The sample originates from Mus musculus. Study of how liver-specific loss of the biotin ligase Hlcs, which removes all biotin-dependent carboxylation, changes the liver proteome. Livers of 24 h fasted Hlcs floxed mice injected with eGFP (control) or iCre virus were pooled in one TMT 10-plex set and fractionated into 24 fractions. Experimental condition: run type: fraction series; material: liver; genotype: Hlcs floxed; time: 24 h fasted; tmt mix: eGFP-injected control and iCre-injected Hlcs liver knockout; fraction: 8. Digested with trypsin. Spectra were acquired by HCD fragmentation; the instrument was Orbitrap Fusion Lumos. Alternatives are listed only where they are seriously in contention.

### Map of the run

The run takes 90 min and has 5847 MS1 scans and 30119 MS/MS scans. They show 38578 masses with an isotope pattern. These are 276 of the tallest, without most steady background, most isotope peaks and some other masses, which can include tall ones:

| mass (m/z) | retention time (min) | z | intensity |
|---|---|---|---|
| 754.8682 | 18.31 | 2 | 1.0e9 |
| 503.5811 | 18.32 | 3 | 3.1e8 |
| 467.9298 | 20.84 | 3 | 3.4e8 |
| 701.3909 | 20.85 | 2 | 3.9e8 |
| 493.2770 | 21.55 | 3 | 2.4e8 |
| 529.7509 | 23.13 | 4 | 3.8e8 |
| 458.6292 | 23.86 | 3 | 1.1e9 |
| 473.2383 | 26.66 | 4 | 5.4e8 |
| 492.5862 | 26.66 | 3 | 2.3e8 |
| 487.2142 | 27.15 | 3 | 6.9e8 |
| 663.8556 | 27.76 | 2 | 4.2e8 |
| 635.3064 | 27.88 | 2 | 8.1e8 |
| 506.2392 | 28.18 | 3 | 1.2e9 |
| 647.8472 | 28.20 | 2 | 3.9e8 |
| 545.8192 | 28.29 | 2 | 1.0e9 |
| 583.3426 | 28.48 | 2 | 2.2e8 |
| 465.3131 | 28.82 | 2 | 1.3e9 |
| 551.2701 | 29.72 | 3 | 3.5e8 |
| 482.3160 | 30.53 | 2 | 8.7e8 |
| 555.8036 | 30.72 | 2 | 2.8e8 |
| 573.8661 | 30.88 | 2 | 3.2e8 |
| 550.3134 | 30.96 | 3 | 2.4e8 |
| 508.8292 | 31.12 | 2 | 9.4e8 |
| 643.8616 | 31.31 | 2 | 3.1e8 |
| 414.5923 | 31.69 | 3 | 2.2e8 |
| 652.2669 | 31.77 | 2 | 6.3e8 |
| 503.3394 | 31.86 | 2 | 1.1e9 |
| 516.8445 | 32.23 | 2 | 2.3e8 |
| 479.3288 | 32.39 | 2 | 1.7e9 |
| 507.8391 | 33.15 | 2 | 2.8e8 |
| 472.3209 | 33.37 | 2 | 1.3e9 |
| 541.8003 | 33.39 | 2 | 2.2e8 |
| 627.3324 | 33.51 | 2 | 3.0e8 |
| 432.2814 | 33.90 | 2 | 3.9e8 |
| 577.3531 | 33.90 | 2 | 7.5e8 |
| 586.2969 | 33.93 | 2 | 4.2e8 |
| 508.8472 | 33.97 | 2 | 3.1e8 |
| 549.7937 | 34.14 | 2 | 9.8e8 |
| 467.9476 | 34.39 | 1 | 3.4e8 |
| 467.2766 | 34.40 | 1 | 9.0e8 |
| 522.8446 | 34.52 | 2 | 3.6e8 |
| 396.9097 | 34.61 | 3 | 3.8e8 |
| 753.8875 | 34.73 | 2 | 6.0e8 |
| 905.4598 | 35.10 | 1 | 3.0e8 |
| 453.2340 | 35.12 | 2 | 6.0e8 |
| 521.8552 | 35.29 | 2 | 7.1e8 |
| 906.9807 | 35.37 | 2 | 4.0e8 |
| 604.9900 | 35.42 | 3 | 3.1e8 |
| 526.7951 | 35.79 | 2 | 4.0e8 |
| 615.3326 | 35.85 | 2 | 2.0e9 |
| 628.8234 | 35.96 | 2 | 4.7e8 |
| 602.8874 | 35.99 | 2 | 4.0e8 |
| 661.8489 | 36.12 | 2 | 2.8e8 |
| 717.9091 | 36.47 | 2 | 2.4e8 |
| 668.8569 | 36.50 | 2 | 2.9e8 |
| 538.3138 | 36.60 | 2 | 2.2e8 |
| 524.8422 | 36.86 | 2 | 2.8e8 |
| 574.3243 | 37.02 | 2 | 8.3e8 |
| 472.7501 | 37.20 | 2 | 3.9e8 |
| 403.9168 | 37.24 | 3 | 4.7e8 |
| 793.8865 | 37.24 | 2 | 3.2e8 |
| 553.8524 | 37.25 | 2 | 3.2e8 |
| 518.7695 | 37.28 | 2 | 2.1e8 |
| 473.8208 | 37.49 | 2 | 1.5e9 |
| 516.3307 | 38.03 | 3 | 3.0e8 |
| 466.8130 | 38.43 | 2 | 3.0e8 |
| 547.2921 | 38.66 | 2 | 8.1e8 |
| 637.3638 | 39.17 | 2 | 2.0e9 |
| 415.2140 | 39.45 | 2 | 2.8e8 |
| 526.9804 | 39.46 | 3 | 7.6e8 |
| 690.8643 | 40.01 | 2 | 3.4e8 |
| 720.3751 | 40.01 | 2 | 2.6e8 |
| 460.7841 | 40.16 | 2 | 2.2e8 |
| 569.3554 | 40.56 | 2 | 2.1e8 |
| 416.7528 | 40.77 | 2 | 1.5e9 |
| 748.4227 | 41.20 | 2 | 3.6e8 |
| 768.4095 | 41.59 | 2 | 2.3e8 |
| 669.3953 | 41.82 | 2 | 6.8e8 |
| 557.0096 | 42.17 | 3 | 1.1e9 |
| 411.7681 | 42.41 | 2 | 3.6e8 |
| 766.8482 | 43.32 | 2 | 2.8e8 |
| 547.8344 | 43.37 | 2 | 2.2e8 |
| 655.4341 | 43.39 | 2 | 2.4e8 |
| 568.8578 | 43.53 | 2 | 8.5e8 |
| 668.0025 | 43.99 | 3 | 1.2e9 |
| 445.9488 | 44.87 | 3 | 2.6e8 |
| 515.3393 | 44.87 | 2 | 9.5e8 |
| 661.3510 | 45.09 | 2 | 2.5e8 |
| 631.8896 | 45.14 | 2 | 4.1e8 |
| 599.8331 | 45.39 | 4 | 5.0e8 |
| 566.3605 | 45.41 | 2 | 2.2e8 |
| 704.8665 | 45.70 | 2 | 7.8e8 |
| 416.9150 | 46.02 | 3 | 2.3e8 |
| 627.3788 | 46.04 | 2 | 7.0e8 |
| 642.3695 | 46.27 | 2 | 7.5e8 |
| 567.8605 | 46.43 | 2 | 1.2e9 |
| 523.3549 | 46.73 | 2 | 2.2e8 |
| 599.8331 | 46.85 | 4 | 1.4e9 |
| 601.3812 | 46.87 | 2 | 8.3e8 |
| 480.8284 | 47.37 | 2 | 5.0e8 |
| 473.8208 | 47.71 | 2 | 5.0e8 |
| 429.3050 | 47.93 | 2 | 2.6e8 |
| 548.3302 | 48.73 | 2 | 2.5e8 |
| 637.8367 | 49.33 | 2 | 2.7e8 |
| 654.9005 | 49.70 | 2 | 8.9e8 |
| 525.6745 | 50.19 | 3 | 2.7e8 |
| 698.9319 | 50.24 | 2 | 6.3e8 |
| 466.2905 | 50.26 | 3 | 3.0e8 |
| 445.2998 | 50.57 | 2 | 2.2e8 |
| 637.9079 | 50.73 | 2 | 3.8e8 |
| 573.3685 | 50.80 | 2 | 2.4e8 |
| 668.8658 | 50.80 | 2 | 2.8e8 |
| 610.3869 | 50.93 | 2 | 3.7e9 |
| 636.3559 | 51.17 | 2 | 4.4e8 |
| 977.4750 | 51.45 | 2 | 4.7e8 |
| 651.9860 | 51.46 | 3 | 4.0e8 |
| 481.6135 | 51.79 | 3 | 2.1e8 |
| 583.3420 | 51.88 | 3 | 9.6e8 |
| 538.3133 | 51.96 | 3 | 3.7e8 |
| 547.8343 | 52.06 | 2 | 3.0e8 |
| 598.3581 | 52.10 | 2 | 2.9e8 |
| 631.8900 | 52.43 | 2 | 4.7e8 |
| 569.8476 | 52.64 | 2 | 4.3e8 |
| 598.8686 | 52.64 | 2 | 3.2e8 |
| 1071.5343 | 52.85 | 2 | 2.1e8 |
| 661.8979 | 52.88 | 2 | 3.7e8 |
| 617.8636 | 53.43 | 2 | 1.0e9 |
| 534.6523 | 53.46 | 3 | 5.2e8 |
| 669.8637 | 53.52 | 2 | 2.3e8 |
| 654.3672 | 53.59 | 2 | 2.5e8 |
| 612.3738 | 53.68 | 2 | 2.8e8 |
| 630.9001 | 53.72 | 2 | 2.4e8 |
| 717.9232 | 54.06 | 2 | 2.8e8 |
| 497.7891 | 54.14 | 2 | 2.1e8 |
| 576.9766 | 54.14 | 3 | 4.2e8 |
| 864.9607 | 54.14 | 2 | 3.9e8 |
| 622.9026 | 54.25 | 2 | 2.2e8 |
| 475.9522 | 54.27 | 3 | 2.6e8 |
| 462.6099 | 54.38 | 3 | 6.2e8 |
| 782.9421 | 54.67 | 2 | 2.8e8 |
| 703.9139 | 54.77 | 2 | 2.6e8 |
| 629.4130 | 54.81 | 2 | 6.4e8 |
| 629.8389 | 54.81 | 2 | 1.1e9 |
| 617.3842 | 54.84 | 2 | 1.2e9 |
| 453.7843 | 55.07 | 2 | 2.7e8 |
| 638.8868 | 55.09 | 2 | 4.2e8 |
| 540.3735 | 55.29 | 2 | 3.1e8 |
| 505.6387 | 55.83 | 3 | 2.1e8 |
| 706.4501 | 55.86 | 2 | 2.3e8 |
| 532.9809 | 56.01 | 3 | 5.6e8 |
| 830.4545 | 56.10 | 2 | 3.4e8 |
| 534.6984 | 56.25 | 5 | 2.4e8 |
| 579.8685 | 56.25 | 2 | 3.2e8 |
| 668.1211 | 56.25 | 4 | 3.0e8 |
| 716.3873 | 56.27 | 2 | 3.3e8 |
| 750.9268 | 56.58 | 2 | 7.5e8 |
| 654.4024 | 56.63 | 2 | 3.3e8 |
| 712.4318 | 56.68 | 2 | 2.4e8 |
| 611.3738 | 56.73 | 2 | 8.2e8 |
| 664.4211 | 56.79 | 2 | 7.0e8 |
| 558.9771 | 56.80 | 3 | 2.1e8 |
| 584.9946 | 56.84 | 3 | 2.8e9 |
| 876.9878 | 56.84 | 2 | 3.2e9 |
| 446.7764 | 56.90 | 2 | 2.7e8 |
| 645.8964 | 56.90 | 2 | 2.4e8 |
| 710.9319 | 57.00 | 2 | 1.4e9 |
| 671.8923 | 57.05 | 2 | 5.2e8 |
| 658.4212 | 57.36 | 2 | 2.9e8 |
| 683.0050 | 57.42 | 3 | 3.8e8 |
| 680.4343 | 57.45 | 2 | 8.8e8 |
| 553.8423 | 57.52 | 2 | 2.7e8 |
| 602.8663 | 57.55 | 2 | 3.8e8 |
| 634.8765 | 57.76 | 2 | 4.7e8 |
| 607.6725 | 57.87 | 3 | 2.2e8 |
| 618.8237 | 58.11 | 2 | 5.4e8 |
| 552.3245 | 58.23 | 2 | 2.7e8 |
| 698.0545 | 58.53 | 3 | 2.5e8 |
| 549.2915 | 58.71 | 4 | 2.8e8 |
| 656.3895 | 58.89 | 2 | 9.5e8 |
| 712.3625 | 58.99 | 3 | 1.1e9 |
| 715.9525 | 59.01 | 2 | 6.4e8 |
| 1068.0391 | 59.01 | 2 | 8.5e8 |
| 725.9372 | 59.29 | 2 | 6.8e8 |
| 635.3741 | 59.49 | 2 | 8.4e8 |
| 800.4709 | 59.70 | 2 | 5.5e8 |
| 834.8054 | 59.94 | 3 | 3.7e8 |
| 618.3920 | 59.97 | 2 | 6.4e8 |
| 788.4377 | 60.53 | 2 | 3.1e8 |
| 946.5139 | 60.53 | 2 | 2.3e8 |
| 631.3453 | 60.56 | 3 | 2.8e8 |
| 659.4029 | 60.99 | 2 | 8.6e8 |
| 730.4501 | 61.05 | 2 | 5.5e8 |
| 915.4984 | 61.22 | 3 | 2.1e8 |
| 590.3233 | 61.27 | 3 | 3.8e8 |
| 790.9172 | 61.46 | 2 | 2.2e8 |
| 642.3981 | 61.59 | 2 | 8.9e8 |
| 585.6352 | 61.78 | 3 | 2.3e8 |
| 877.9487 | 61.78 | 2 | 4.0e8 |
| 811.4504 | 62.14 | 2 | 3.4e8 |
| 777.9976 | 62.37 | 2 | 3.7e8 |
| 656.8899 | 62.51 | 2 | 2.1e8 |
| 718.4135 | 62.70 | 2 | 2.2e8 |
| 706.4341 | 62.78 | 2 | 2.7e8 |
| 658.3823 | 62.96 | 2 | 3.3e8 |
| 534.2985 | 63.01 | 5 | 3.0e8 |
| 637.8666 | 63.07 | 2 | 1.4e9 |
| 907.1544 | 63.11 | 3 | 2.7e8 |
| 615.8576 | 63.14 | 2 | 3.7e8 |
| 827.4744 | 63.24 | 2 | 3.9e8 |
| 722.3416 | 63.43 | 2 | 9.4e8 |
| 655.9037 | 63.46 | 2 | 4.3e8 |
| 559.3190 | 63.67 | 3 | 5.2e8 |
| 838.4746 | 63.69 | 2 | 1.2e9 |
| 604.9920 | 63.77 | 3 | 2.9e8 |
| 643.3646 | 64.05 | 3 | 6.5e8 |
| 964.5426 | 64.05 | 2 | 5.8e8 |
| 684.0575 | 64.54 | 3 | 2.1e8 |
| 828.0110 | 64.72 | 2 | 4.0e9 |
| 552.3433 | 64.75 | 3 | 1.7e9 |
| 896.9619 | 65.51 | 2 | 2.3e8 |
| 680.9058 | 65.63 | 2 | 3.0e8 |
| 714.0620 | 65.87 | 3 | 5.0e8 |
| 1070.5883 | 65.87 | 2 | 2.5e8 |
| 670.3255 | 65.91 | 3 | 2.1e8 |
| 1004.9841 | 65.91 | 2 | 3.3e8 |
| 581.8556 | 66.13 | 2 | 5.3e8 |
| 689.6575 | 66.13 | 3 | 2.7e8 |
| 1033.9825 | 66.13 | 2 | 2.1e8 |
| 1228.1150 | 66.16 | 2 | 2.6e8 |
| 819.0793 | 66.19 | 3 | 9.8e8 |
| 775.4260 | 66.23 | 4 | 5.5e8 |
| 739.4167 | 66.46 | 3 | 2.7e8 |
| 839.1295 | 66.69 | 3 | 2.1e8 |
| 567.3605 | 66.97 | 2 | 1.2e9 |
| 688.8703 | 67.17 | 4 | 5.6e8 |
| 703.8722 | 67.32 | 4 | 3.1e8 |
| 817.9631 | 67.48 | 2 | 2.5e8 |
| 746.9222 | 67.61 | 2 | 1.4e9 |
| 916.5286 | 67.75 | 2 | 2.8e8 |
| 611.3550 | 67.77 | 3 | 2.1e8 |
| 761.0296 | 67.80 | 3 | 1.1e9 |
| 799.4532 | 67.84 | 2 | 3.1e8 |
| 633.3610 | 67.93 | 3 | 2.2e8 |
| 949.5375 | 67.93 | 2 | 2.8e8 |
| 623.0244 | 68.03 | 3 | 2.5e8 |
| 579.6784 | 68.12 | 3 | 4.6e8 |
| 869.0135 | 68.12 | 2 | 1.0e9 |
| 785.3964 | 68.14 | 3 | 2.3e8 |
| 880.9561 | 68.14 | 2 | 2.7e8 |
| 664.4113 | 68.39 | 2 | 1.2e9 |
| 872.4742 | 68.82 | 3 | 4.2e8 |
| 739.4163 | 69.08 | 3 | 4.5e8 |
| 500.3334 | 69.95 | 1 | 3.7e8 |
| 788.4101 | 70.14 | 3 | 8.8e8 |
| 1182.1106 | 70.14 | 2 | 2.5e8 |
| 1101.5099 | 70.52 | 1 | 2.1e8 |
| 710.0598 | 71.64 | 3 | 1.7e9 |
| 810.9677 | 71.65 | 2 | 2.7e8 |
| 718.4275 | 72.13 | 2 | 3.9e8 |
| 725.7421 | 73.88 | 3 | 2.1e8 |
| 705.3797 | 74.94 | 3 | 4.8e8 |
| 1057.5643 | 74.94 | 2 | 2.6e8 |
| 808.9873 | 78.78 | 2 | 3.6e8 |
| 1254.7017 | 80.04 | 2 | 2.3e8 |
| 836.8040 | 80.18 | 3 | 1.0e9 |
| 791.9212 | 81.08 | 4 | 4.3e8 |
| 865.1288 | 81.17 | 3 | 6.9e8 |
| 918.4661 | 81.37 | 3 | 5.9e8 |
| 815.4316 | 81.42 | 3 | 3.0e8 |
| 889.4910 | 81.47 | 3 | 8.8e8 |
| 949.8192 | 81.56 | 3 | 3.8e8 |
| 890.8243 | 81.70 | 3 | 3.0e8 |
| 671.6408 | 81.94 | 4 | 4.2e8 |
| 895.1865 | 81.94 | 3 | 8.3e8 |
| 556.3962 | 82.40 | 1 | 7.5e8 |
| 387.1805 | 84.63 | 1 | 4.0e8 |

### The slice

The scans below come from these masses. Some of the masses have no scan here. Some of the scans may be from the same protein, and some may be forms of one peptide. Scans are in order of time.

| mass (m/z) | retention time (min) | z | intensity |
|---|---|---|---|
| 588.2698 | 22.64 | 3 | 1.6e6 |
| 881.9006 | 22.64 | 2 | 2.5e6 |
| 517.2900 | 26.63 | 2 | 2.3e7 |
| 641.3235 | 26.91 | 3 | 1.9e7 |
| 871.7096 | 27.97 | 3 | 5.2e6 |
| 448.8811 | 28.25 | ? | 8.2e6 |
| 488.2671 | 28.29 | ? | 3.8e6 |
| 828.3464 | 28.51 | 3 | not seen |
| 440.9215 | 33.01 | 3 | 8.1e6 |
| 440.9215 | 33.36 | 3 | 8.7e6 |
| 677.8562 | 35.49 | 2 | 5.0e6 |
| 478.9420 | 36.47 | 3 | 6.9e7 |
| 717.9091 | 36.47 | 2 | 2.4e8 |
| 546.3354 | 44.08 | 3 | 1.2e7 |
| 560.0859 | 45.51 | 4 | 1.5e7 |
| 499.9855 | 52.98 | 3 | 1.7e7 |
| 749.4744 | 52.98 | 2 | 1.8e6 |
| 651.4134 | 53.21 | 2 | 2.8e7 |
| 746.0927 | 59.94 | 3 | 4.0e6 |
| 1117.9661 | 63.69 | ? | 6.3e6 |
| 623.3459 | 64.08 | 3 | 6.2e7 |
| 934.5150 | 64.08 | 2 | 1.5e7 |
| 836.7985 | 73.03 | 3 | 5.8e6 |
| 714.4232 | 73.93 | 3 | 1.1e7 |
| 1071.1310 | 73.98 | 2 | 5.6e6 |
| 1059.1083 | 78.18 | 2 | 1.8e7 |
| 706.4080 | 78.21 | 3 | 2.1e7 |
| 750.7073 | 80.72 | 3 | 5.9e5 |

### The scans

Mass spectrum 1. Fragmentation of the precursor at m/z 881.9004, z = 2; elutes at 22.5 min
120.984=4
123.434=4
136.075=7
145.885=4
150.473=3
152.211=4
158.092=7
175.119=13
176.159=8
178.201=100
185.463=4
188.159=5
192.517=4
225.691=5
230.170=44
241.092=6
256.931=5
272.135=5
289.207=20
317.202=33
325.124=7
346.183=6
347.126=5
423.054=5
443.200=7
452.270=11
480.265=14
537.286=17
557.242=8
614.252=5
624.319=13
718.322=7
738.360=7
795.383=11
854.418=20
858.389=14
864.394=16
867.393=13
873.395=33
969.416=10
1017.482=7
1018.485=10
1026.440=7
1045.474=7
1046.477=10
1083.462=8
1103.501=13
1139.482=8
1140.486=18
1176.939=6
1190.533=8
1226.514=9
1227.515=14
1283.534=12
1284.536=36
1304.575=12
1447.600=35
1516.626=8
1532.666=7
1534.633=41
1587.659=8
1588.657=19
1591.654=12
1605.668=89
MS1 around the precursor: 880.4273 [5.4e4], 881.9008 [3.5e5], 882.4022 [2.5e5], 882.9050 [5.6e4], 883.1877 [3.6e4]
Assigned peaks:
136.08 immonium Y
158.09 y1-NH3
175.12 y1
230.17 cleaved tag
272.14 y3-NH3
289.21 a1
317.20 b1
346.18 y4
443.20 y6-NH3
452.27 a2
480.27 b2
537.29 b3
557.24 y8-NH3
624.32 b4
718.32 y10
738.36 b6
795.38 b7
1017.48 a9
1045.47 b9
1139.48 y15
1226.51 y16
1283.53 y17
Candidate sequences:
#1 (+229.16)-SYGSGGGSYGSGGGGGGGR	near certain

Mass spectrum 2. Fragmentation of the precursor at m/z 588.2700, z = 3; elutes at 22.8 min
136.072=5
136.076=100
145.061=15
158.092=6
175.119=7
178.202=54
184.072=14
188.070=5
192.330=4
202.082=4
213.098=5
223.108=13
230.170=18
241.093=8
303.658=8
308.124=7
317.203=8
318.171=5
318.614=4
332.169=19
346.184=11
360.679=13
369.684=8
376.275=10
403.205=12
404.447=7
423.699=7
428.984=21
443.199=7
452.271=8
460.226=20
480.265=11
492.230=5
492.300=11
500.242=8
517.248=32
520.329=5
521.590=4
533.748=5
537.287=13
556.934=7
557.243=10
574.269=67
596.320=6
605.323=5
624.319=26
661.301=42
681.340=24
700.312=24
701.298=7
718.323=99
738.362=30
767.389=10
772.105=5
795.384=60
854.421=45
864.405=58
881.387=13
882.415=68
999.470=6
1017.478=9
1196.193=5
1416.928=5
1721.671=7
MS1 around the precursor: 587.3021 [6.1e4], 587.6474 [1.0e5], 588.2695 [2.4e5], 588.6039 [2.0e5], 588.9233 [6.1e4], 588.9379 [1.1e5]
Same neutral mass as scan 1, at another charge and at about the same time. Recurring here: scan 1's b2, b3, b4, b6, b7, y1, y4 and y10.
Assigned peaks:
136.08 immonium Y
145.06 int GS
158.09 y1-NH3
175.12 y1
184.07 int GSG-H2O
202.08 int GSG
230.17 cleaved tag
308.12 int YGS
317.20 b1
346.18 y4
403.21 y5
443.20 y6-NH3
452.27 a2
460.23 y6
480.27 b2
517.25 y7
537.29 b3
557.24 y8-NH3
574.27 y8
596.32 a4
624.32 b4
661.30 y9
681.34 b5
700.31 y10-H2O
701.30 y10-NH3
718.32 y10
738.36 b6
767.39 a7
795.38 b7
854.42 a8
864.41 b8-H2O
881.39 y11
882.42 b8
Candidate sequences:
#1 (+229.16)-SYGSGGGSYGSGGGGGGGR	near certain

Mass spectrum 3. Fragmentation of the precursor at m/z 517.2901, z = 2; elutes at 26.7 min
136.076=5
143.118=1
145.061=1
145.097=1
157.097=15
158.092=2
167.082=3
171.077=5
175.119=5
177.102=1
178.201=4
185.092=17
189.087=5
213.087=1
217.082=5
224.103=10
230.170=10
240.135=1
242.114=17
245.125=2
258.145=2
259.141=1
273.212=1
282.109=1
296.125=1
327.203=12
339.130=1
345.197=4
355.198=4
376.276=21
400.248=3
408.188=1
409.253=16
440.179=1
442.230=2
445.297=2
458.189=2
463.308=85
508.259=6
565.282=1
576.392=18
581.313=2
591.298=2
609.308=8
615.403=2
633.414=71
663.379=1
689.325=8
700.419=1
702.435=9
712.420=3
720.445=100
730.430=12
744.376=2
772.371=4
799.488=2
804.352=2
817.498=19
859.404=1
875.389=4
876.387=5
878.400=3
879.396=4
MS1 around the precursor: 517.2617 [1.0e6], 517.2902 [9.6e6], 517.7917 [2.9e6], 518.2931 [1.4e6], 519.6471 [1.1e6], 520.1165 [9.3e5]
Assigned peaks:
157.10 a2
167.08 b2-H2O
185.09 b2
230.17 cleaved tag
376.28 y1
440.18 b5-H2O
445.30 y2-H2O
458.19 b5
463.31 y2
576.39 y3
Candidate sequences:
#1 (+42.01)-AASADLSK(+229.16)	toss-up

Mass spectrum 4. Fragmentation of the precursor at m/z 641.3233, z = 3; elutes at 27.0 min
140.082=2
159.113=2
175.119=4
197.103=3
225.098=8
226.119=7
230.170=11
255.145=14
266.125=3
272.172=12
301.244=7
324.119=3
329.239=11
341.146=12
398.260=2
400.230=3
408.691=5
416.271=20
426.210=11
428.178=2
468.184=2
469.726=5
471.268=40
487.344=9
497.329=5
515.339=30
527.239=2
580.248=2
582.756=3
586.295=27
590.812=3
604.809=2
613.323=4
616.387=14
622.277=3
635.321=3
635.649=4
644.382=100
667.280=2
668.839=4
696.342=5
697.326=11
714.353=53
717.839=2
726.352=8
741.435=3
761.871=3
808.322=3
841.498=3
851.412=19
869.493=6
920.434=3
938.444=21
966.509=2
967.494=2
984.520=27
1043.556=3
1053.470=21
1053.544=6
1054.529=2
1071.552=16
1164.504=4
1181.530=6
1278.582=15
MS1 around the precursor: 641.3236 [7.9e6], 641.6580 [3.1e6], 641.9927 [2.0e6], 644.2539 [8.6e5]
Assigned peaks:
175.12 y1
197.10 int SH-CO
225.10 int SH
226.12 int PQ
230.17 cleaved tag
255.15 y2-NH3
266.13 int HQ
272.17 y2
301.24 a1
329.24 b1
341.15 int PQD
398.26 b2-H2O
400.23 y3
416.27 b2
426.21 y7(2+)
428.18 int PQDS
468.18 int QDSH
469.73 y8(2+)
471.27 y4
487.34 a3
497.33 b3-H2O
515.34 b3
527.24 y9(2+)
582.76 y10-NH3(2+)
586.30 y5
604.81 b9(2+)
616.39 a4
635.32 p-H2O(3+)
635.65 p-NH3(3+)
644.38 b4
668.84 b10(2+)
696.34 y6-H2O
697.33 y6-NH3
714.35 y6
717.84 b11-NH3(2+)
726.35 b11(2+)
741.44 b5
761.87 b12(2+)
841.50 a6
851.41 y7
869.49 b6
920.43 y8-H2O
938.44 y8
966.51 b7-H2O
967.49 b7-NH3
984.52 b7
1043.56 a8
1053.47 y9
1053.54 b8-H2O
1054.53 b8-NH3
1071.55 b8
1164.50 y10-NH3
1181.53 y10
1278.58 y11
Candidate sequences:
#1 (+229.16)-VSVEPQDSHQDAQPR	near certain

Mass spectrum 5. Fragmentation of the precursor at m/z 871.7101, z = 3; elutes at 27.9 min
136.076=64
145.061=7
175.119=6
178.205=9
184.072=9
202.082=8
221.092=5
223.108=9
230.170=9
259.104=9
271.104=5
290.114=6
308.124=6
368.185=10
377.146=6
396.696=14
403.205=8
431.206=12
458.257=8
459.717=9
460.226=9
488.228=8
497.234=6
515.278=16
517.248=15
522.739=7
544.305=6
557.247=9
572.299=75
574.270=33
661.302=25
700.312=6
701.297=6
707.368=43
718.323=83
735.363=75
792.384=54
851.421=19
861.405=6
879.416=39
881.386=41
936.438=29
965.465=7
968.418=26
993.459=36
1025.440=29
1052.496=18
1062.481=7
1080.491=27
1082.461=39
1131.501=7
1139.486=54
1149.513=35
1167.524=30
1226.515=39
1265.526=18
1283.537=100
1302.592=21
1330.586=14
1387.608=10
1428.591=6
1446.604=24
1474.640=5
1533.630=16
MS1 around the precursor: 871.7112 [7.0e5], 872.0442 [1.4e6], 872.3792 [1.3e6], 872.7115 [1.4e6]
Compared with scan 2, the neutral mass is about 850.32 Da heavier. Shared peaks include scan 2's y1, y5, y6, y7, y8, y9, y10 and y11. Moved by the same mass: scan 2's b1 to 1167.52 (b13 here), b2 to 1330.59 (b14 here), b3 to 1387.61 (b15 here), b4 to 1474.64 (b16 here).
Assigned peaks:
136.08 immonium Y
145.06 int GS
175.12 y1
184.07 int GSG-H2O
202.08 int GSG
221.09 int GY
230.17 cleaved tag
259.10 int GSGG
290.11 int YGS-H2O
308.12 int YGS
403.21 y5
458.26 b4
460.23 y6
515.28 b5
517.25 y7
544.31 a6
557.25 y8-NH3
572.30 b6
574.27 y8
661.30 y9
700.31 y10-H2O
701.30 y10-NH3
707.37 a7
718.32 y10
735.36 b7
792.38 b8
851.42 a9
861.41 b9-H2O
879.42 b9
881.39 y11
936.44 b10
965.47 a11
968.42 y12
993.46 b11
1025.44 y13
1052.50 a12
1062.48 b12-H2O
1080.49 b12
1082.46 y14
1139.49 y15
1149.51 b13-H2O
1167.52 b13
1226.52 y16
1265.53 y17-H2O
1283.54 y17
1302.59 a14
1330.59 b14
1387.61 b15
1428.59 y18-H2O
1446.60 y18
1474.64 b16
1533.63 y19
Candidate sequences:
#1 (+229.16)-GGGGGGYGSGGSSYGSGGGSYGSGGGGGGGR	near certain

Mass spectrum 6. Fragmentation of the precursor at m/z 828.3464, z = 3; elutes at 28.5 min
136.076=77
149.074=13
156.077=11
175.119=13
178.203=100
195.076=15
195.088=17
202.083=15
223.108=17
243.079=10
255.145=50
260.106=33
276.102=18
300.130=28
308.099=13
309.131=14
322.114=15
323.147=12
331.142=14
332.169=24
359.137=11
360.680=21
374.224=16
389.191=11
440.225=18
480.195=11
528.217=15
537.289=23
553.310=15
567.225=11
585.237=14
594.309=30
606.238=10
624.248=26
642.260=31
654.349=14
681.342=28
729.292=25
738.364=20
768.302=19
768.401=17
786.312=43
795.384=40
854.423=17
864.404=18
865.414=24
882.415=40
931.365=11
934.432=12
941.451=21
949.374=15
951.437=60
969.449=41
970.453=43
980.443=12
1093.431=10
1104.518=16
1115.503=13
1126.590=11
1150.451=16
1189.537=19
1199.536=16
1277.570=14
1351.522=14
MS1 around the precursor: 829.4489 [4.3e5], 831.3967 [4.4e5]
Assigned peaks:
136.08 immonium Y
195.09 int GH
202.08 int GSG
300.13 y3
309.13 int GGGH
374.22 b2
528.22 y7
537.29 b3
567.23 y8-H2O
585.24 y8
594.31 b4
624.25 y9-H2O
642.26 y9
681.34 b5
729.29 y10
738.36 b6
768.30 y11-H2O
786.31 y11
795.38 b7
854.42 a8
864.40 b8-H2O
882.42 b8
931.37 y12-H2O
941.45 a9
949.37 y12
951.44 b9-H2O
969.45 b9
970.45 b9 iso1
1093.43 y14
1150.45 y15
1189.54 b11
1351.52 y18
Candidate sequences:
#1 (+229.16)-GSYGSGGSSYGSGGGSYGSGGGGGGHGS	near certain

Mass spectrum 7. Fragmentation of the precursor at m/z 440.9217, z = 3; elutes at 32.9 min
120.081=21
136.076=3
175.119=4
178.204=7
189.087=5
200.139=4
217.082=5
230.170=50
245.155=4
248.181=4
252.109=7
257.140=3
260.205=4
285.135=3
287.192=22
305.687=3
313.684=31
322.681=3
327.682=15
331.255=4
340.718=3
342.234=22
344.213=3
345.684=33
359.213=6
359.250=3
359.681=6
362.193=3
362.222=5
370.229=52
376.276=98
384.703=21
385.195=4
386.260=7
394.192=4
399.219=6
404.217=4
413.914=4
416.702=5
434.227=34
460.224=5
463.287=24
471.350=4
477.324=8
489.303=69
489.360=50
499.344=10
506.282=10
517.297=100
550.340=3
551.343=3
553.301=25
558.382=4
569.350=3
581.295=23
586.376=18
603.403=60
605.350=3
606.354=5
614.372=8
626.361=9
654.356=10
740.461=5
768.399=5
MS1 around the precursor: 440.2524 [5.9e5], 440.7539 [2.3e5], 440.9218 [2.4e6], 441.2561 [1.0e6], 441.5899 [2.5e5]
Assigned peaks:
120.08 immonium F
230.17 cleaved tag
287.19 b1
359.25 y1-NH3
359.68 b4(2+)
362.22 y4-NH3(2+)
370.23 b2-CH4SO
376.28 y1
416.70 b5(2+)
434.23 b2
471.35 y2-H2O
489.36 y2
517.30 b3-CH4SO
553.30 a3
581.30 b3
586.38 y3-NH3
603.40 y3
654.36 b4-CH4SO
740.46 y4
768.40 b5-CH4SO
Candidate sequences:
#1 (+229.16)-GM(+15.99)FHNIK(+229.16)	near certain

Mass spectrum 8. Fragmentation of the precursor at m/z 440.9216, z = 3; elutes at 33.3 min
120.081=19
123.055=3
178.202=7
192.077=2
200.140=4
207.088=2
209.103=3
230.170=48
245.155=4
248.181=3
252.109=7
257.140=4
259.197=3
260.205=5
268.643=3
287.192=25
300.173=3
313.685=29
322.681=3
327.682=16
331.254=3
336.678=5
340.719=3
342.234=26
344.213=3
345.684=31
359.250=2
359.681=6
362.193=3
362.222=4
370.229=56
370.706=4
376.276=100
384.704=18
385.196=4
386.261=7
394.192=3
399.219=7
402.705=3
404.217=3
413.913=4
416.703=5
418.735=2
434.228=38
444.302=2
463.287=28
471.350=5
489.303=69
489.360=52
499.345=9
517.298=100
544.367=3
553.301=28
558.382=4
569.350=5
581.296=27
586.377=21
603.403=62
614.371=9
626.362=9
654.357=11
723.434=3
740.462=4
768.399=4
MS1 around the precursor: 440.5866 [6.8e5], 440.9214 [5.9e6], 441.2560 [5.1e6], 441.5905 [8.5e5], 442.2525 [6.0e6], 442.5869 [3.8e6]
The same precursor as scan 7 and at about the same time. Shared peaks include that scan's b2, b3, b4(2+), b5(2+), y1, y2, y3 and y4.
Assigned peaks:
120.08 immonium F
230.17 cleaved tag
252.11 int HN
259.20 a1
287.19 b1
359.25 y1-NH3
359.68 b4(2+)
362.22 y4-NH3(2+)
370.23 b2-CH4SO
376.28 y1
416.70 b5(2+)
434.23 b2
471.35 y2-H2O
489.36 y2
517.30 b3-CH4SO
553.30 a3
581.30 b3
586.38 y3-NH3
603.40 y3
654.36 b4-CH4SO
723.43 y4-NH3
740.46 y4
768.40 b5-CH4SO
Candidate sequences:
#1 (+229.16)-GM(+15.99)FHNIK(+229.16)	near certain

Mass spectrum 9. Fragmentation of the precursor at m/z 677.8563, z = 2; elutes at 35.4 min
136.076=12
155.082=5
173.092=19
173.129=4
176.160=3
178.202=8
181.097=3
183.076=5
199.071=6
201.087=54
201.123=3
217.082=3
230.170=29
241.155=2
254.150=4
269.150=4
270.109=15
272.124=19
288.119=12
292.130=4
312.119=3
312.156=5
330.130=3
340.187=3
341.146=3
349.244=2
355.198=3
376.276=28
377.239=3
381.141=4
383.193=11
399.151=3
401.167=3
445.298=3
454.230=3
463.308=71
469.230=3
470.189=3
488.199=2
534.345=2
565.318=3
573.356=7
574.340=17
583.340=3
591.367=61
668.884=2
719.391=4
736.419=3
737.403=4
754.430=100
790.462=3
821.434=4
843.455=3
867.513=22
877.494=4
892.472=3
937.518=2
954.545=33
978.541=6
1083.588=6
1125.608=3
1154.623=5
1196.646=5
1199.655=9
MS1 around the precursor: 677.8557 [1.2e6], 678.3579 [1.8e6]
Assigned peaks:
136.08 immonium Y
173.09 a2
173.13 int SL-CO
183.08 b2-H2O
199.07 int ES-H2O
201.09 b2
201.12 int SL
217.08 int ES
230.17 cleaved tag
270.11 int AES-H2O
272.12 b3
288.12 int AES
292.13 int YQ
312.12 int EAE-H2O
330.13 int EAE
376.28 y1
401.17 b4
445.30 y2-H2O
463.31 y2
470.19 b5-H2O
488.20 b5
573.36 y3-H2O
574.34 y3-NH3
591.37 y3
736.42 y4-H2O
737.40 y4-NH3
754.43 y4
867.51 y5
937.52 y6-NH3
954.55 y6
1083.59 y7
1154.62 y8
Candidate sequences:
#1 AEAESLYQSK(+229.16)	near certain

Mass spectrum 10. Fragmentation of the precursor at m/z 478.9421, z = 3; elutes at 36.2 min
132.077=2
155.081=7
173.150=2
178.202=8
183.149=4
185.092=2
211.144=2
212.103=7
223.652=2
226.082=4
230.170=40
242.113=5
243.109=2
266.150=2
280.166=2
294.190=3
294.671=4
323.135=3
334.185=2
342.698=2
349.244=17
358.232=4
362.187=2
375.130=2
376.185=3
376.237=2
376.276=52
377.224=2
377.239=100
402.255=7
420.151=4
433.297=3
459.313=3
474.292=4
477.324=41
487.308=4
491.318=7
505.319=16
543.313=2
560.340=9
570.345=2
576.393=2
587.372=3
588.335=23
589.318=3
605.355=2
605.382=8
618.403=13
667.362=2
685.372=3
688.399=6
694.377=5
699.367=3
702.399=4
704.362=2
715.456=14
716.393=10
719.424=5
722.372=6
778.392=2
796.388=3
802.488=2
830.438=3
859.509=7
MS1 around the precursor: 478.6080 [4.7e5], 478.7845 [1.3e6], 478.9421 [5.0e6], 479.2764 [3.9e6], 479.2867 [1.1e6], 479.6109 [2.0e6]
Assigned peaks:
212.10 int PN
230.17 cleaved tag
243.11 int NQ
294.19 y3-H2O(2+)
349.24 a1
376.28 y1
377.24 b1
459.31 y2-H2O
474.29 b2
477.32 y2
560.34 a3
587.37 y3-H2O
588.34 b3
605.38 y3
688.40 a4
699.37 b4-NH3
702.40 y4-NH3
716.39 b4
719.42 y4
830.44 b5
Candidate sequences:
#1 (+229.16)-FPNQNQTK(+229.16)	near certain

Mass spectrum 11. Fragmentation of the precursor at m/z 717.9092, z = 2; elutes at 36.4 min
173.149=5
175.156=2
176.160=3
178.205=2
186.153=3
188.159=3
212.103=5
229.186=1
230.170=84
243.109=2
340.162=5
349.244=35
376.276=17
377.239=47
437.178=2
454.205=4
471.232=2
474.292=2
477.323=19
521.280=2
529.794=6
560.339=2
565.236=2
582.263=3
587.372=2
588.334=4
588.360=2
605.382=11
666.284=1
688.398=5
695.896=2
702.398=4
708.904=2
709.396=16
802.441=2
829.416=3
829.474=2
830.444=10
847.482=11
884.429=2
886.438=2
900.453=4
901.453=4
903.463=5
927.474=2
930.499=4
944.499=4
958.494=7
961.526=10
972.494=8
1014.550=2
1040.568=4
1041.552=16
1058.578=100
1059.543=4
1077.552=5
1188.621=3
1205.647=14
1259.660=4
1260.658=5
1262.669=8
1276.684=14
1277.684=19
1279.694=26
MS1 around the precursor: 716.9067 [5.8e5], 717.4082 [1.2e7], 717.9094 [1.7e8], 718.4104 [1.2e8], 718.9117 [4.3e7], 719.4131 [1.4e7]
Same neutral mass as scan 10, at another charge and at about the same time. Shared peaks include scan 10's b1, b2, b3, y1, y2 and y3.
Assigned peaks:
212.10 int PN
230.17 cleaved tag
243.11 int NQ
340.16 int PNQ
349.24 a1
376.28 y1
377.24 b1
454.21 int PNQN
474.29 b2
477.32 y2
521.28 y7-NH3(2+)
529.79 y7(2+)
560.34 a3
582.26 int PNQNQ
587.37 y3-H2O
588.33 b3
588.36 y3-NH3
605.38 y3
702.40 y4-NH3
708.90 p-H2O(2+)
709.40 p-NH3(2+)
829.47 y5-H2O
847.48 y5
930.50 a6
944.50 y6-NH3
958.49 b6
961.53 y6
1040.57 y7-H2O
1058.58 y7
1059.54 b7
Candidate sequences:
#1 (+229.16)-FPNQNQTK(+229.16)	near certain

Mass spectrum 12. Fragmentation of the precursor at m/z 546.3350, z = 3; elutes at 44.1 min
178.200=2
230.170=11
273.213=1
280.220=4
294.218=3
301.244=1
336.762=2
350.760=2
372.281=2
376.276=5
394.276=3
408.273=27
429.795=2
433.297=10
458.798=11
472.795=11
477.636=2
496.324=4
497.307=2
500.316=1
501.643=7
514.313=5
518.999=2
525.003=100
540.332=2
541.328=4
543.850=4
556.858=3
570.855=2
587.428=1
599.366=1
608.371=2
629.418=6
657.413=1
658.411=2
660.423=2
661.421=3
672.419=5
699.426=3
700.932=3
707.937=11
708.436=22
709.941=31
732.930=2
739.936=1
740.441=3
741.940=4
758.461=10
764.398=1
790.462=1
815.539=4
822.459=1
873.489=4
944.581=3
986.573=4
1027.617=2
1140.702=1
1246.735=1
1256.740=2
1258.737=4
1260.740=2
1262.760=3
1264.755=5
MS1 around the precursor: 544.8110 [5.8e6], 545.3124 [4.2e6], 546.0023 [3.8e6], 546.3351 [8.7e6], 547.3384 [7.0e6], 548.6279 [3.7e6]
Assigned peaks:
230.17 cleaved tag
294.22 b1(2+)
350.76 b2(2+)
376.28 y1
408.27 b3(2+)
433.30 y2
472.80 b4(2+)
525.00 p-CH4SO(3+)
540.33 p-H2O(3+)
587.43 b1
629.42 y4-CH4SO
758.46 y5-CH4SO
815.54 b3
822.46 y5
873.49 y6-CH4SO
944.58 b4
986.57 y7-CH4SO
1027.62 b5-CH4SO
1140.70 b6-CH4SO
Candidate sequences:
#1 (+229.16)-K(+229.16)LDEM(+15.99)LGK(+229.16)	near certain

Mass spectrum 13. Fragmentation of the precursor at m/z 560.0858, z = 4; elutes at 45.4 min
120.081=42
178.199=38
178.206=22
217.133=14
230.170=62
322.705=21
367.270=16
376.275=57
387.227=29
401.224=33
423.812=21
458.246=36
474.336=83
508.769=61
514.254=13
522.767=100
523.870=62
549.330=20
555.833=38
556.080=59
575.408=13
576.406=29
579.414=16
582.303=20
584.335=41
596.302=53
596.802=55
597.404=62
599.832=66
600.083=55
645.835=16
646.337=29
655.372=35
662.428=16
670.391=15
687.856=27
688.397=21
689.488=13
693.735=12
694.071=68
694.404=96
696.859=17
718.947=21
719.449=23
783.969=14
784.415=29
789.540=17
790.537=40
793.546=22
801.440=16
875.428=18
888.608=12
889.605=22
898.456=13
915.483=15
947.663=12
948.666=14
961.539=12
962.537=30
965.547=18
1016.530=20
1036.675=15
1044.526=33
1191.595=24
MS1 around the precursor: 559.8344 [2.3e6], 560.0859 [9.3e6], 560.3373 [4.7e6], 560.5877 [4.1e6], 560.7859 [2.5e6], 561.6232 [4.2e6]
Assigned peaks:
120.08 immonium F
230.17 cleaved tag
367.27 y2(2+)
376.28 y1
401.22 b5(2+)
423.81 y3(2+)
458.25 b6(2+)
474.34 y4(2+)
514.25 b7-NH3(2+)
522.77 b7(2+)
523.87 y5(2+)
555.83 p-NH3(4+)
556.08 p-NH3(4+) iso1
596.30 b8(2+)
596.80 b8(2+) iso1
597.40 y6(2+)
645.84 b9(2+)
655.37 b4-NH3
718.95 y8(2+)
719.45 y8(2+) iso1
784.42 b5-NH3
801.44 b5
898.46 b6-NH3
915.48 b6
947.66 y4
948.67 y4 iso1
1016.53 a7
1044.53 b7
1191.60 b8
Candidate sequences:
#1 (+229.16)-RTNAENEFVTIK(+229.16)K(+229.16)	near certain

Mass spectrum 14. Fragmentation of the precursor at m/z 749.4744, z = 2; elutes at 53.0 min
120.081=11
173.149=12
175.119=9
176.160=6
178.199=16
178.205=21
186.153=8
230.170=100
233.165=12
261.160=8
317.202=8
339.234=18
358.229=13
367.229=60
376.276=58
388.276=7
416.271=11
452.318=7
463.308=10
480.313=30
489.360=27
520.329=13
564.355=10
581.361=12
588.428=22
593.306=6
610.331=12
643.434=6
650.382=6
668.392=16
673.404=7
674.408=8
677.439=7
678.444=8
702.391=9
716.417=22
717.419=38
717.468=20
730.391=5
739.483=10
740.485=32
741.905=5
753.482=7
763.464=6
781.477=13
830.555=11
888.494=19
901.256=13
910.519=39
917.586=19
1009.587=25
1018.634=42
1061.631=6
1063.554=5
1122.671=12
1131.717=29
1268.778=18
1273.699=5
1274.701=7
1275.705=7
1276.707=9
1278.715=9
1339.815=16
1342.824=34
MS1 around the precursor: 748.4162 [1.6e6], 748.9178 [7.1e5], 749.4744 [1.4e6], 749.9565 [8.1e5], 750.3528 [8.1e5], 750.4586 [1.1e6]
Assigned peaks:
230.17 cleaved tag
339.23 a1
367.23 b1
376.28 y1
452.32 a2
480.31 b2
489.36 y2
581.36 b3
588.43 y3
650.38 b4-H2O
668.39 b4
717.47 y4
753.48 a5
763.46 b5-H2O
781.48 b5
830.56 y5
910.52 b6
917.59 y6
1009.59 b7
1018.63 y7
1122.67 b8
1131.72 y8
Candidate sequences:
#1 (+229.16)-HITSLEVIK(+229.16)	near certain

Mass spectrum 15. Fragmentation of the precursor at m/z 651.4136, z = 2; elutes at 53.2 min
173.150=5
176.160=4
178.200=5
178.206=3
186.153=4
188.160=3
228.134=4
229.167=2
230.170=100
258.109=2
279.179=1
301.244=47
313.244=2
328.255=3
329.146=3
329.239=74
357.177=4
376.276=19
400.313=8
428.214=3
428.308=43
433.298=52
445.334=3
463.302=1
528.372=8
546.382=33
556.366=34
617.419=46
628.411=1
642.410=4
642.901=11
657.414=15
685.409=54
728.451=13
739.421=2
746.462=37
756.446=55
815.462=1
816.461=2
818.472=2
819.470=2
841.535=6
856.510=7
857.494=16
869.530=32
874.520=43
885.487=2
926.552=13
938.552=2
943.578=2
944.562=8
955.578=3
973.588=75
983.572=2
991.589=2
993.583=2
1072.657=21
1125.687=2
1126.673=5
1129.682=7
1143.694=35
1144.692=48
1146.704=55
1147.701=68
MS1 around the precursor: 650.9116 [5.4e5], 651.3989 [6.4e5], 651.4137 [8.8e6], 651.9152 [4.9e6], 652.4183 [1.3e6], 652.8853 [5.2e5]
Assigned peaks:
228.13 int VQ
230.17 cleaved tag
258.11 int QE
301.24 a1
329.15 int QEA
329.24 b1
357.18 int VQE
376.28 y1
400.31 a2
428.21 int VQEA
428.31 b2
433.30 y2
528.37 a3
546.38 y3
556.37 b3
617.42 y4
642.41 p-H2O(2+)
642.90 p-NH3(2+)
657.41 a4
685.41 b4
728.45 y5-H2O
739.42 b5-NH3
746.46 y5
756.45 b5
841.54 a6
856.51 y6-H2O
857.49 y6-NH3
869.53 b6
874.52 y6
926.55 b7
955.58 y7-H2O
973.59 y7
Candidate sequences:
#1 (+229.16)-VVQEALGK(+229.16)	near certain

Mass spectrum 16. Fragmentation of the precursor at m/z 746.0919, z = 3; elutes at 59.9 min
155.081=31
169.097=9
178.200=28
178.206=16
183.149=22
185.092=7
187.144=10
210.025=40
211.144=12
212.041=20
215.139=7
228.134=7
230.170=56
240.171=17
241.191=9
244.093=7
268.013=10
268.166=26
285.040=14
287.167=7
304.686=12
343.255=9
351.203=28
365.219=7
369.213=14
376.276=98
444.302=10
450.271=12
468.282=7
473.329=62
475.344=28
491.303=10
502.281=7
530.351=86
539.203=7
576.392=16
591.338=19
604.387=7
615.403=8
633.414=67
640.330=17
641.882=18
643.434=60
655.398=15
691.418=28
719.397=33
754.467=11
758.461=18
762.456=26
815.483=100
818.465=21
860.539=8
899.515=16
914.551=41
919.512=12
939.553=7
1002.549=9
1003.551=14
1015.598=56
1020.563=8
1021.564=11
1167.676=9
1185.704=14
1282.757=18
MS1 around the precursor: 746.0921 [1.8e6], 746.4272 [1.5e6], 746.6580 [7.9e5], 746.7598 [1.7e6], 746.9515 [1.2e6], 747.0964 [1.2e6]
Assigned peaks:
230.17 cleaved tag
343.26 b1
376.28 y1
444.30 b2
475.34 y2
576.39 y3
591.34 b3
615.40 y4-H2O
633.41 y4
655.40 b4-CH4SO
719.40 b4
754.47 b5-CH4SO
818.47 b5
860.54 y6
919.51 b6
1002.55 b7-H2O
1020.56 b7
Candidate sequences:
#1 (+229.16)-LTM(+15.99)QVTTLNENLGTVK(+229.16)	near certain

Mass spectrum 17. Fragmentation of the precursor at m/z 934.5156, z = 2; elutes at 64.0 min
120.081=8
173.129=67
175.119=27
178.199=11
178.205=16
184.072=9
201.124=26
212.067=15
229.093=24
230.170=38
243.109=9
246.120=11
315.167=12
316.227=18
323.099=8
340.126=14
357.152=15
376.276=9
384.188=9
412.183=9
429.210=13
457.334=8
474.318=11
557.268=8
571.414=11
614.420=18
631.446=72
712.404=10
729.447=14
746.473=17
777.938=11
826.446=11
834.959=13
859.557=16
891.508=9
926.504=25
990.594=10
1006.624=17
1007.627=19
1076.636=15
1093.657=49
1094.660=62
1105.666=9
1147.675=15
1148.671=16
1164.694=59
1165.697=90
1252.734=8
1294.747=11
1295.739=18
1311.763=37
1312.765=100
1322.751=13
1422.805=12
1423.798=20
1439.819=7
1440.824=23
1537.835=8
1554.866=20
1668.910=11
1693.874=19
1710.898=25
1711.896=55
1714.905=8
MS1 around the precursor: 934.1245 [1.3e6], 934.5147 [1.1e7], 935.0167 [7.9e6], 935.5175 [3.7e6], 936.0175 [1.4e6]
Assigned peaks:
120.08 immonium F
173.13 a2
175.12 y1
201.12 b2
230.17 cleaved tag
315.17 b3
357.15 int NNQ
412.18 b4-NH3
429.21 b4
557.27 b5
614.42 y3-NH3
631.45 y3
729.45 y4-NH3
746.47 y4
859.56 y5
1006.62 y6
1007.63 y6 iso1
1076.64 y7-NH3
1093.66 y7
1094.66 y7 iso1
1147.68 y8-NH3
1148.67 y8-NH3 iso1
1164.69 y8
1294.75 y9-NH3
1311.76 y9
1422.81 y10-NH3
1423.80 y10-NH3 iso1
1439.82 y10
Candidate sequences:
#1 SLNNQFASFIDK(+229.16)VR	near certain

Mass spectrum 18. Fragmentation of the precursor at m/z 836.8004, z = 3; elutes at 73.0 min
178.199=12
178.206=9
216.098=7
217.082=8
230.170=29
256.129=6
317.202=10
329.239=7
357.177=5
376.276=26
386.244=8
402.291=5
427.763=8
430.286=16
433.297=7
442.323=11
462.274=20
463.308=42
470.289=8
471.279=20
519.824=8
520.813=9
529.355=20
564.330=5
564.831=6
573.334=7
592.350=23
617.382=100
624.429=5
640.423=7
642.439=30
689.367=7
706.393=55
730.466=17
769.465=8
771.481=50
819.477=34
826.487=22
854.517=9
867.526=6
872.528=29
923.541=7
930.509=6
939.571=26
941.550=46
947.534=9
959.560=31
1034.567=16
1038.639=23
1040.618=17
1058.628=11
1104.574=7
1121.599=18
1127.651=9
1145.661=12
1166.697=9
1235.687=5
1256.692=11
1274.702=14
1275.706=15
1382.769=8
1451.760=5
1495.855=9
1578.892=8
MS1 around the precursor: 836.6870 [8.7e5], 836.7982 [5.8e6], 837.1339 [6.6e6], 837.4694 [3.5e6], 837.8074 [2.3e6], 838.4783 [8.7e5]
Assigned peaks:
216.10 int SQ
217.08 int SE
230.17 cleaved tag
329.24 b1
357.18 int LNE
376.28 y1
442.32 b2
463.31 y2
529.36 b3
592.35 y3
624.43 b4-H2O
642.44 b4
689.37 y4-NH3
706.39 y4
771.48 b5
819.48 y5
854.52 b6-H2O
872.53 b6
930.51 y6-NH3
941.55 b7-H2O
947.53 y6
959.56 b7
1034.57 y7
1040.62 b8-H2O
1058.63 b8
1104.57 y8-NH3
1121.60 y8
1127.65 b9-H2O
1145.66 b9
1256.69 b10-H2O
1274.70 b10
1275.71 b10 iso1
Candidate sequences:
#1 (+229.16)-VLSLETSVSELSSQLNESK(+229.16)	near certain
Probably mixed in: (+229.16)-SIPLEGLVQSELM(+15.99)HLPSGK(+229.16) [z=3] - b2 430.29, y2 433.30, y4 617.38, b4 640.42, y5 730.47, b5 769.47, b6 826.49, y6 867.53, b7 939.57, b8 1038.64, b9 1166.70, b11 1382.77, b12 1495.86

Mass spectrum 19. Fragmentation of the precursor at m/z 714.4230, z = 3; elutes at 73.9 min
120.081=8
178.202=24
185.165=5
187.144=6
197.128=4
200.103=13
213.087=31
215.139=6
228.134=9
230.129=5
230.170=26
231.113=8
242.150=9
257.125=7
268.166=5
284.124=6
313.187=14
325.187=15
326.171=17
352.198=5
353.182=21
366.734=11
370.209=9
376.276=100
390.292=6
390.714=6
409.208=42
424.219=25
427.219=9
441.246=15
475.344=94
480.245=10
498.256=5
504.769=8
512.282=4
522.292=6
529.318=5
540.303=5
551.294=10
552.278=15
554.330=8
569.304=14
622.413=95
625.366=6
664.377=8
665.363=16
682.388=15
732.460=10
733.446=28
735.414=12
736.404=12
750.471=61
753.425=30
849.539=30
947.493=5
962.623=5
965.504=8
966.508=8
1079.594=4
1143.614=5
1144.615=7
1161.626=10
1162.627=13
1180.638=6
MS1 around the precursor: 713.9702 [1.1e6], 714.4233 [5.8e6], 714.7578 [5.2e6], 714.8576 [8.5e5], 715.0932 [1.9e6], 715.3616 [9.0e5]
Assigned peaks:
120.08 immonium F
187.14 int LT-CO
197.13 int LT-H2O
200.10 b2
213.09 int PD
215.14 int LT
228.13 int VQ
230.17 cleaved tag
242.15 int QI
257.13 b3
284.12 int APD
313.19 int LAQ
326.17 int PDL
352.20 b4-H2O
353.18 b4-NH3
370.21 b4
376.28 y1
424.22 b5-NH3
427.22 int PDLT
441.25 b5
475.34 y2
540.30 int PDLTL
551.29 b6-H2O
552.28 b6-NH3
569.30 b6
622.41 y3
664.38 b7-H2O
665.36 b7-NH3
682.39 b7
732.46 y4-H2O
733.45 y4-NH3
735.41 b8-H2O
736.40 b8-NH3
750.47 y4
753.43 b8
849.54 y5
947.49 b10-H2O
962.62 y6
965.50 b10
966.51 b10 iso1
1161.63 b12-H2O
1162.63 b12-H2O iso1
Candidate sequences:
#1 QAGLAQIAPDLTLVQFVK(+229.16)	near certain

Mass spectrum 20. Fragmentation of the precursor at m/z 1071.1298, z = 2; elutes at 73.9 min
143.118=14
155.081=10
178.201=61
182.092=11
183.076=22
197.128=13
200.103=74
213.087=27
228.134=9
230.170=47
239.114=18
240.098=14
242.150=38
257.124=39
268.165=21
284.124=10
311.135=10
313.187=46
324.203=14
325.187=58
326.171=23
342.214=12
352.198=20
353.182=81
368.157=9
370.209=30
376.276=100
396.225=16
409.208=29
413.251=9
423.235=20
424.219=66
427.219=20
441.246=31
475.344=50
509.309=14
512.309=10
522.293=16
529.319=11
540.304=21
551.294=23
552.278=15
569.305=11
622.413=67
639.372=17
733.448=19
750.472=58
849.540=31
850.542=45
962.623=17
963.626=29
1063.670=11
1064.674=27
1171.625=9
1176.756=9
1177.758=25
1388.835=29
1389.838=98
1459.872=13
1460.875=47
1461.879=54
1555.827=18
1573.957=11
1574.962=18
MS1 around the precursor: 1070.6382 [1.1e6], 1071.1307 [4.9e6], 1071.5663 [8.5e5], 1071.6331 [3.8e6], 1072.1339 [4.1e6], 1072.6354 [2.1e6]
The same neutral mass as scan 19, in a different charge state and at about the same time. Shared peaks include scan 19's b5, b6, y1, y2, y3, y4, y5 and y6.
Assigned peaks:
182.09 b2-H2O
183.08 b2-NH3
200.10 b2
213.09 int PD
228.13 int VQ
230.17 cleaved tag
239.11 b3-H2O
240.10 b3-NH3
242.15 int QI
257.12 b3
284.12 int APD
313.19 int LAQ
326.17 int PDL
342.21 a4
352.20 b4-H2O
353.18 b4-NH3
370.21 b4
376.28 y1
413.25 a5
423.24 b5-H2O
424.22 b5-NH3
427.22 int PDLT
441.25 b5
475.34 y2
540.30 int PDLTL
551.29 b6-H2O
552.28 b6-NH3
569.31 b6
622.41 y3
639.37 int PDLTLV
733.45 y4-NH3
750.47 y4
849.54 y5
962.62 y6
1063.67 y7
1176.76 y8
1388.84 y10
1459.87 y11
Candidate sequences:
#1 QAGLAQIAPDLTLVQFVK(+229.16)	near certain

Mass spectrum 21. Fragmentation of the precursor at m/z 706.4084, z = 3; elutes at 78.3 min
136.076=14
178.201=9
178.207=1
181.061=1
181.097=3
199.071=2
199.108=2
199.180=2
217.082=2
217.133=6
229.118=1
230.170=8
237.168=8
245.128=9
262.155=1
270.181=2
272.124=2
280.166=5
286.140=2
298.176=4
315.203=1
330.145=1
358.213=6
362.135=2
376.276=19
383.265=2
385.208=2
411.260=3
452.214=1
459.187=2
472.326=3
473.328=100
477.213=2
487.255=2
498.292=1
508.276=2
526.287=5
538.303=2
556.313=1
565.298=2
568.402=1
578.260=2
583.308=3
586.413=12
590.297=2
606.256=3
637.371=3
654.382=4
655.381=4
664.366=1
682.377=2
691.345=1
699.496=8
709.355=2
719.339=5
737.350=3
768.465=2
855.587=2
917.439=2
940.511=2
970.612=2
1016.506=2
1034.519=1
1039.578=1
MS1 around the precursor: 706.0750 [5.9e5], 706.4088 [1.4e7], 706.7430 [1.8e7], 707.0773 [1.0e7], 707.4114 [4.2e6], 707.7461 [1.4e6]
Assigned peaks:
136.08 immonium Y
181.10 int PT-H2O
199.07 b2-H2O
199.11 int PT
217.08 b2
217.13 int PF-CO
229.12 int ID
230.17 cleaved tag
237.17 y2(2+)
245.13 int PF
270.18 int GVL
272.12 int DGV
280.17 int PTV-H2O
286.14 int IDG
298.18 int PTV
358.21 int PFL
362.14 b3-H2O
376.28 y1
383.27 int GVLL
385.21 int VIDG
411.26 int LPTV
459.19 b4-H2O
473.33 y2
526.29 int PTVID
556.31 int PFLPT
568.40 y3-H2O
583.31 int PTVIDG
586.41 y3
606.26 b5-H2O
655.38 int PFLPTV
699.50 y4
709.36 a6
719.34 b6-H2O
737.35 b6
855.59 y6
917.44 b8-H2O
970.61 y7
1016.51 b9-H2O
1034.52 b9
Candidate sequences:
#1 ESYPFLPTVIDGVLLPK(+229.16)	near certain

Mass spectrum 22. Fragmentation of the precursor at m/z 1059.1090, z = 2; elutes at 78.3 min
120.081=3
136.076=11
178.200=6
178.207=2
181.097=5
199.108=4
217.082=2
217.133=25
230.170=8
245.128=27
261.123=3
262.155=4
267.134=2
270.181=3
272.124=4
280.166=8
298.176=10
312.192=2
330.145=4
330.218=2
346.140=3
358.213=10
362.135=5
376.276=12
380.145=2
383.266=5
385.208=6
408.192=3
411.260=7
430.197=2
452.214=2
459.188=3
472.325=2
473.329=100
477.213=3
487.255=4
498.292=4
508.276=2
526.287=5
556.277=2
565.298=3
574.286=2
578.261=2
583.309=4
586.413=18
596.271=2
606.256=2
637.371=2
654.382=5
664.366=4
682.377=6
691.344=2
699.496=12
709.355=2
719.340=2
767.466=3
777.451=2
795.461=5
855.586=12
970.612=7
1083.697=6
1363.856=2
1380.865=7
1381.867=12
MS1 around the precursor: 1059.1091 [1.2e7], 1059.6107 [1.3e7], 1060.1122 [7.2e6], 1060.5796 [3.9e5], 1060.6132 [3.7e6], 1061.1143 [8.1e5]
The same neutral mass as scan 21, at another charge and at about the same time. Shared peaks include that scan's b2, y1, y2, y3, y4, y6 and y7.
Assigned peaks:
120.08 immonium F
136.08 immonium Y
181.10 int PT-H2O
199.11 int PT
217.08 b2
217.13 int PF-CO
230.17 cleaved tag
245.13 int PF
261.12 int YP
270.18 int GVL
272.12 int DGV
280.17 int PTV-H2O
298.18 int PTV
312.19 int LPT
358.21 int PFL
362.14 b3-H2O
376.28 y1
380.15 b3
383.27 int GVLL
385.21 int VIDG
408.19 int YPF
411.26 int LPTV
459.19 b4-H2O
473.33 y2
526.29 int PTVID
583.31 int PTVIDG
586.41 y3
606.26 b5-H2O
699.50 y4
719.34 b6-H2O
855.59 y6
970.61 y7
1083.70 y8
1380.87 y11
1381.87 y11 iso1
Candidate sequences:
#1 ESYPFLPTVIDGVLLPK(+229.16)	near certain

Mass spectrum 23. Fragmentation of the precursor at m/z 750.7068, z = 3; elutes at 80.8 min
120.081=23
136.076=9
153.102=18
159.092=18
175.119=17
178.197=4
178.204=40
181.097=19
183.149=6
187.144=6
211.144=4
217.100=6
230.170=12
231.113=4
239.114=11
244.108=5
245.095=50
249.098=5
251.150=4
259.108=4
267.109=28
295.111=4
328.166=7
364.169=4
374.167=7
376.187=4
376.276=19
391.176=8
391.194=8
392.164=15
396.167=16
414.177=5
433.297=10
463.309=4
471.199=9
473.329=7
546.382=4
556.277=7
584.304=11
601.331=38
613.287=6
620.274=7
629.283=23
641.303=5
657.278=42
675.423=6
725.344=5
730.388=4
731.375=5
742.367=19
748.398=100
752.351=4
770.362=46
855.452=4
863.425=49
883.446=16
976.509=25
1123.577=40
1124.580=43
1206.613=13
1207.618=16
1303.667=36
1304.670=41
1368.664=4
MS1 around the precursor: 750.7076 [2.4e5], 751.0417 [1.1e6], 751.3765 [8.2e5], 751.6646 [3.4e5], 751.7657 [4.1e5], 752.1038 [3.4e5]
Assigned peaks:
120.08 immonium F
159.09 immonium W
175.12 y1
183.15 int IP-CO
211.14 int IP
217.10 int PM(+15.99)-CO
239.11 a2
244.11 int GW
245.10 int PM(+15.99)
249.10 b2-H2O
267.11 b2
295.11 int M(+15.99)F
374.17 y3-NH3
376.19 int FLD
391.18 int FGW
391.19 y3
392.16 int PM(+15.99)F
396.17 b3-H2O
414.18 b3
471.20 b4
584.30 y5-NH3
601.33 y5
620.27 int PM(+15.99)FLD
629.28 a5
657.28 b5
730.39 y6-H2O
731.38 y6-NH3
742.37 a6
748.40 y6
752.35 b6-H2O
770.36 b6
855.45 a7
863.43 y7
883.45 b7
976.51 y8
1123.58 y9
1124.58 y9 iso1
1206.61 y10-CH4SO
1207.62 y10-CH4SO iso1
1303.67 y11-CH4SO
1304.67 y11-CH4SO iso1
Candidate sequences:
#1 HEFGWIIPM(+15.99)FLDFPLSER	very likely

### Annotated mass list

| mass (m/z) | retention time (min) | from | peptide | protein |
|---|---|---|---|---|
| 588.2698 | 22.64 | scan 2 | (+229.16)-SYGSGGGSYGSGGGGGGGR | KRT1 of Homo sapiens (or a close relative), a contaminant |
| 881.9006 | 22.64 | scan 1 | (+229.16)-SYGSGGGSYGSGGGGGGGR | KRT1 of Homo sapiens (or a close relative), a contaminant |
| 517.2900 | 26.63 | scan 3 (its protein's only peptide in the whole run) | (+42.01)-AASADLSK(+229.16) (uncertain) | Kbtbd8, if the peptide is right (rests on one peptide) |
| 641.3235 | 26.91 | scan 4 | (+229.16)-VSVEPQDSHQDAQPR | Slco2b1 |
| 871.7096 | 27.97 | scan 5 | (+229.16)-GGGGGGYGSGGSSYGSGGGSYGSGGGGGGGR | KRT1 of Homo sapiens (or a close relative), a contaminant |
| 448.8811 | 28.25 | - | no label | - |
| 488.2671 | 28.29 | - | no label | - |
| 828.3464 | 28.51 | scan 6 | (+229.16)-GSYGSGGSSYGSGGGSYGSGGGGGGHGS | KRT1 of Homo sapiens (or a close relative), a contaminant |
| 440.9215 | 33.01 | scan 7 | (+229.16)-GM(+15.99)FHNIK(+229.16) | Slco2b1 |
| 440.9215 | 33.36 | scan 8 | (+229.16)-GM(+15.99)FHNIK(+229.16) | Slco2b1 |
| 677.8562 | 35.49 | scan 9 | AEAESLYQSK(+229.16) | KRT1 of Homo sapiens (or a close relative), a contaminant |
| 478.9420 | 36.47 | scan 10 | (+229.16)-FPNQNQTK(+229.16) | Cox6b1 |
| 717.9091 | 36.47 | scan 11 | (+229.16)-FPNQNQTK(+229.16) | Cox6b1 |
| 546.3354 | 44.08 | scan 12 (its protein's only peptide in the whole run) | (+229.16)-K(+229.16)LDEM(+15.99)LGK(+229.16) | Smim12 (rests on one peptide) |
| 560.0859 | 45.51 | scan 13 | (+229.16)-RTNAENEFVTIK(+229.16)K(+229.16) | KRT1 of Homo sapiens (or a close relative), a contaminant |
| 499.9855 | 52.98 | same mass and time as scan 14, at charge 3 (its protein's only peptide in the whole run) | (+229.16)-HITSLEVIK(+229.16) | Pf4 (rests on one peptide) |
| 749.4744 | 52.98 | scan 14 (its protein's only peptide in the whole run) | (+229.16)-HITSLEVIK(+229.16) | Pf4 (rests on one peptide) |
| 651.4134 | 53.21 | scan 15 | (+229.16)-VVQEALGK(+229.16) | Slco2b1 |
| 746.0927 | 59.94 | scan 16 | (+229.16)-LTM(+15.99)QVTTLNENLGTVK(+229.16) | Eea1 |
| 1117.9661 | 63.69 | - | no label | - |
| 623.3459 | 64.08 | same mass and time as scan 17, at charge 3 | SLNNQFASFIDK(+229.16)VR | KRT1 of Homo sapiens (or a close relative), a contaminant |
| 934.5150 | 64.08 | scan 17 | SLNNQFASFIDK(+229.16)VR | KRT1 of Homo sapiens (or a close relative), a contaminant |
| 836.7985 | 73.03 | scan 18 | (+229.16)-VLSLETSVSELSSQLNESK(+229.16) | Eea1 |
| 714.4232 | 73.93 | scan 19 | QAGLAQIAPDLTLVQFVK(+229.16) | Slco2b1 |
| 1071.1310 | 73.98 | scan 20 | QAGLAQIAPDLTLVQFVK(+229.16) | Slco2b1 |
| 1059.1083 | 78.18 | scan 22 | ESYPFLPTVIDGVLLPK(+229.16) | Ces1 |
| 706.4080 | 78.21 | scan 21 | ESYPFLPTVIDGVLLPK(+229.16) | Ces1 |
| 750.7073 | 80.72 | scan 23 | HEFGWIIPM(+15.99)FLDFPLSER | Ces1 |

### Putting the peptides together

- Scans 1, 2, 5, 6, 9, 13 and 17: 6 peptides of Keratin, type II cytoskeletal 1 (KRT1, P04264, Homo sapiens), a common contaminant. These scans cover residues 186-199, 277-289, 367-376 and 519-577 of its 644 residues.
- Scans 4, 7, 8, 15, 19 and 20: 4 peptides of Solute carrier organic anion transporter family member 2B1 (Slco2b1, Q8BXB6). These scans cover residues 20-41, 330-347 and 513-520 of its 683 residues.
- Scans 16 and 18: 2 peptides of Early endosome antigen 1 (Eea1, Q8BL66). These scans cover residues 616-634 and 1239-1254 of its 1411 residues.
- Scans 21, 22 and 23: 2 peptides of Liver carboxylesterase 1 (Ces1, Q8VCC2). These scans cover residues 313-329 and 352-369 of its 565 residues.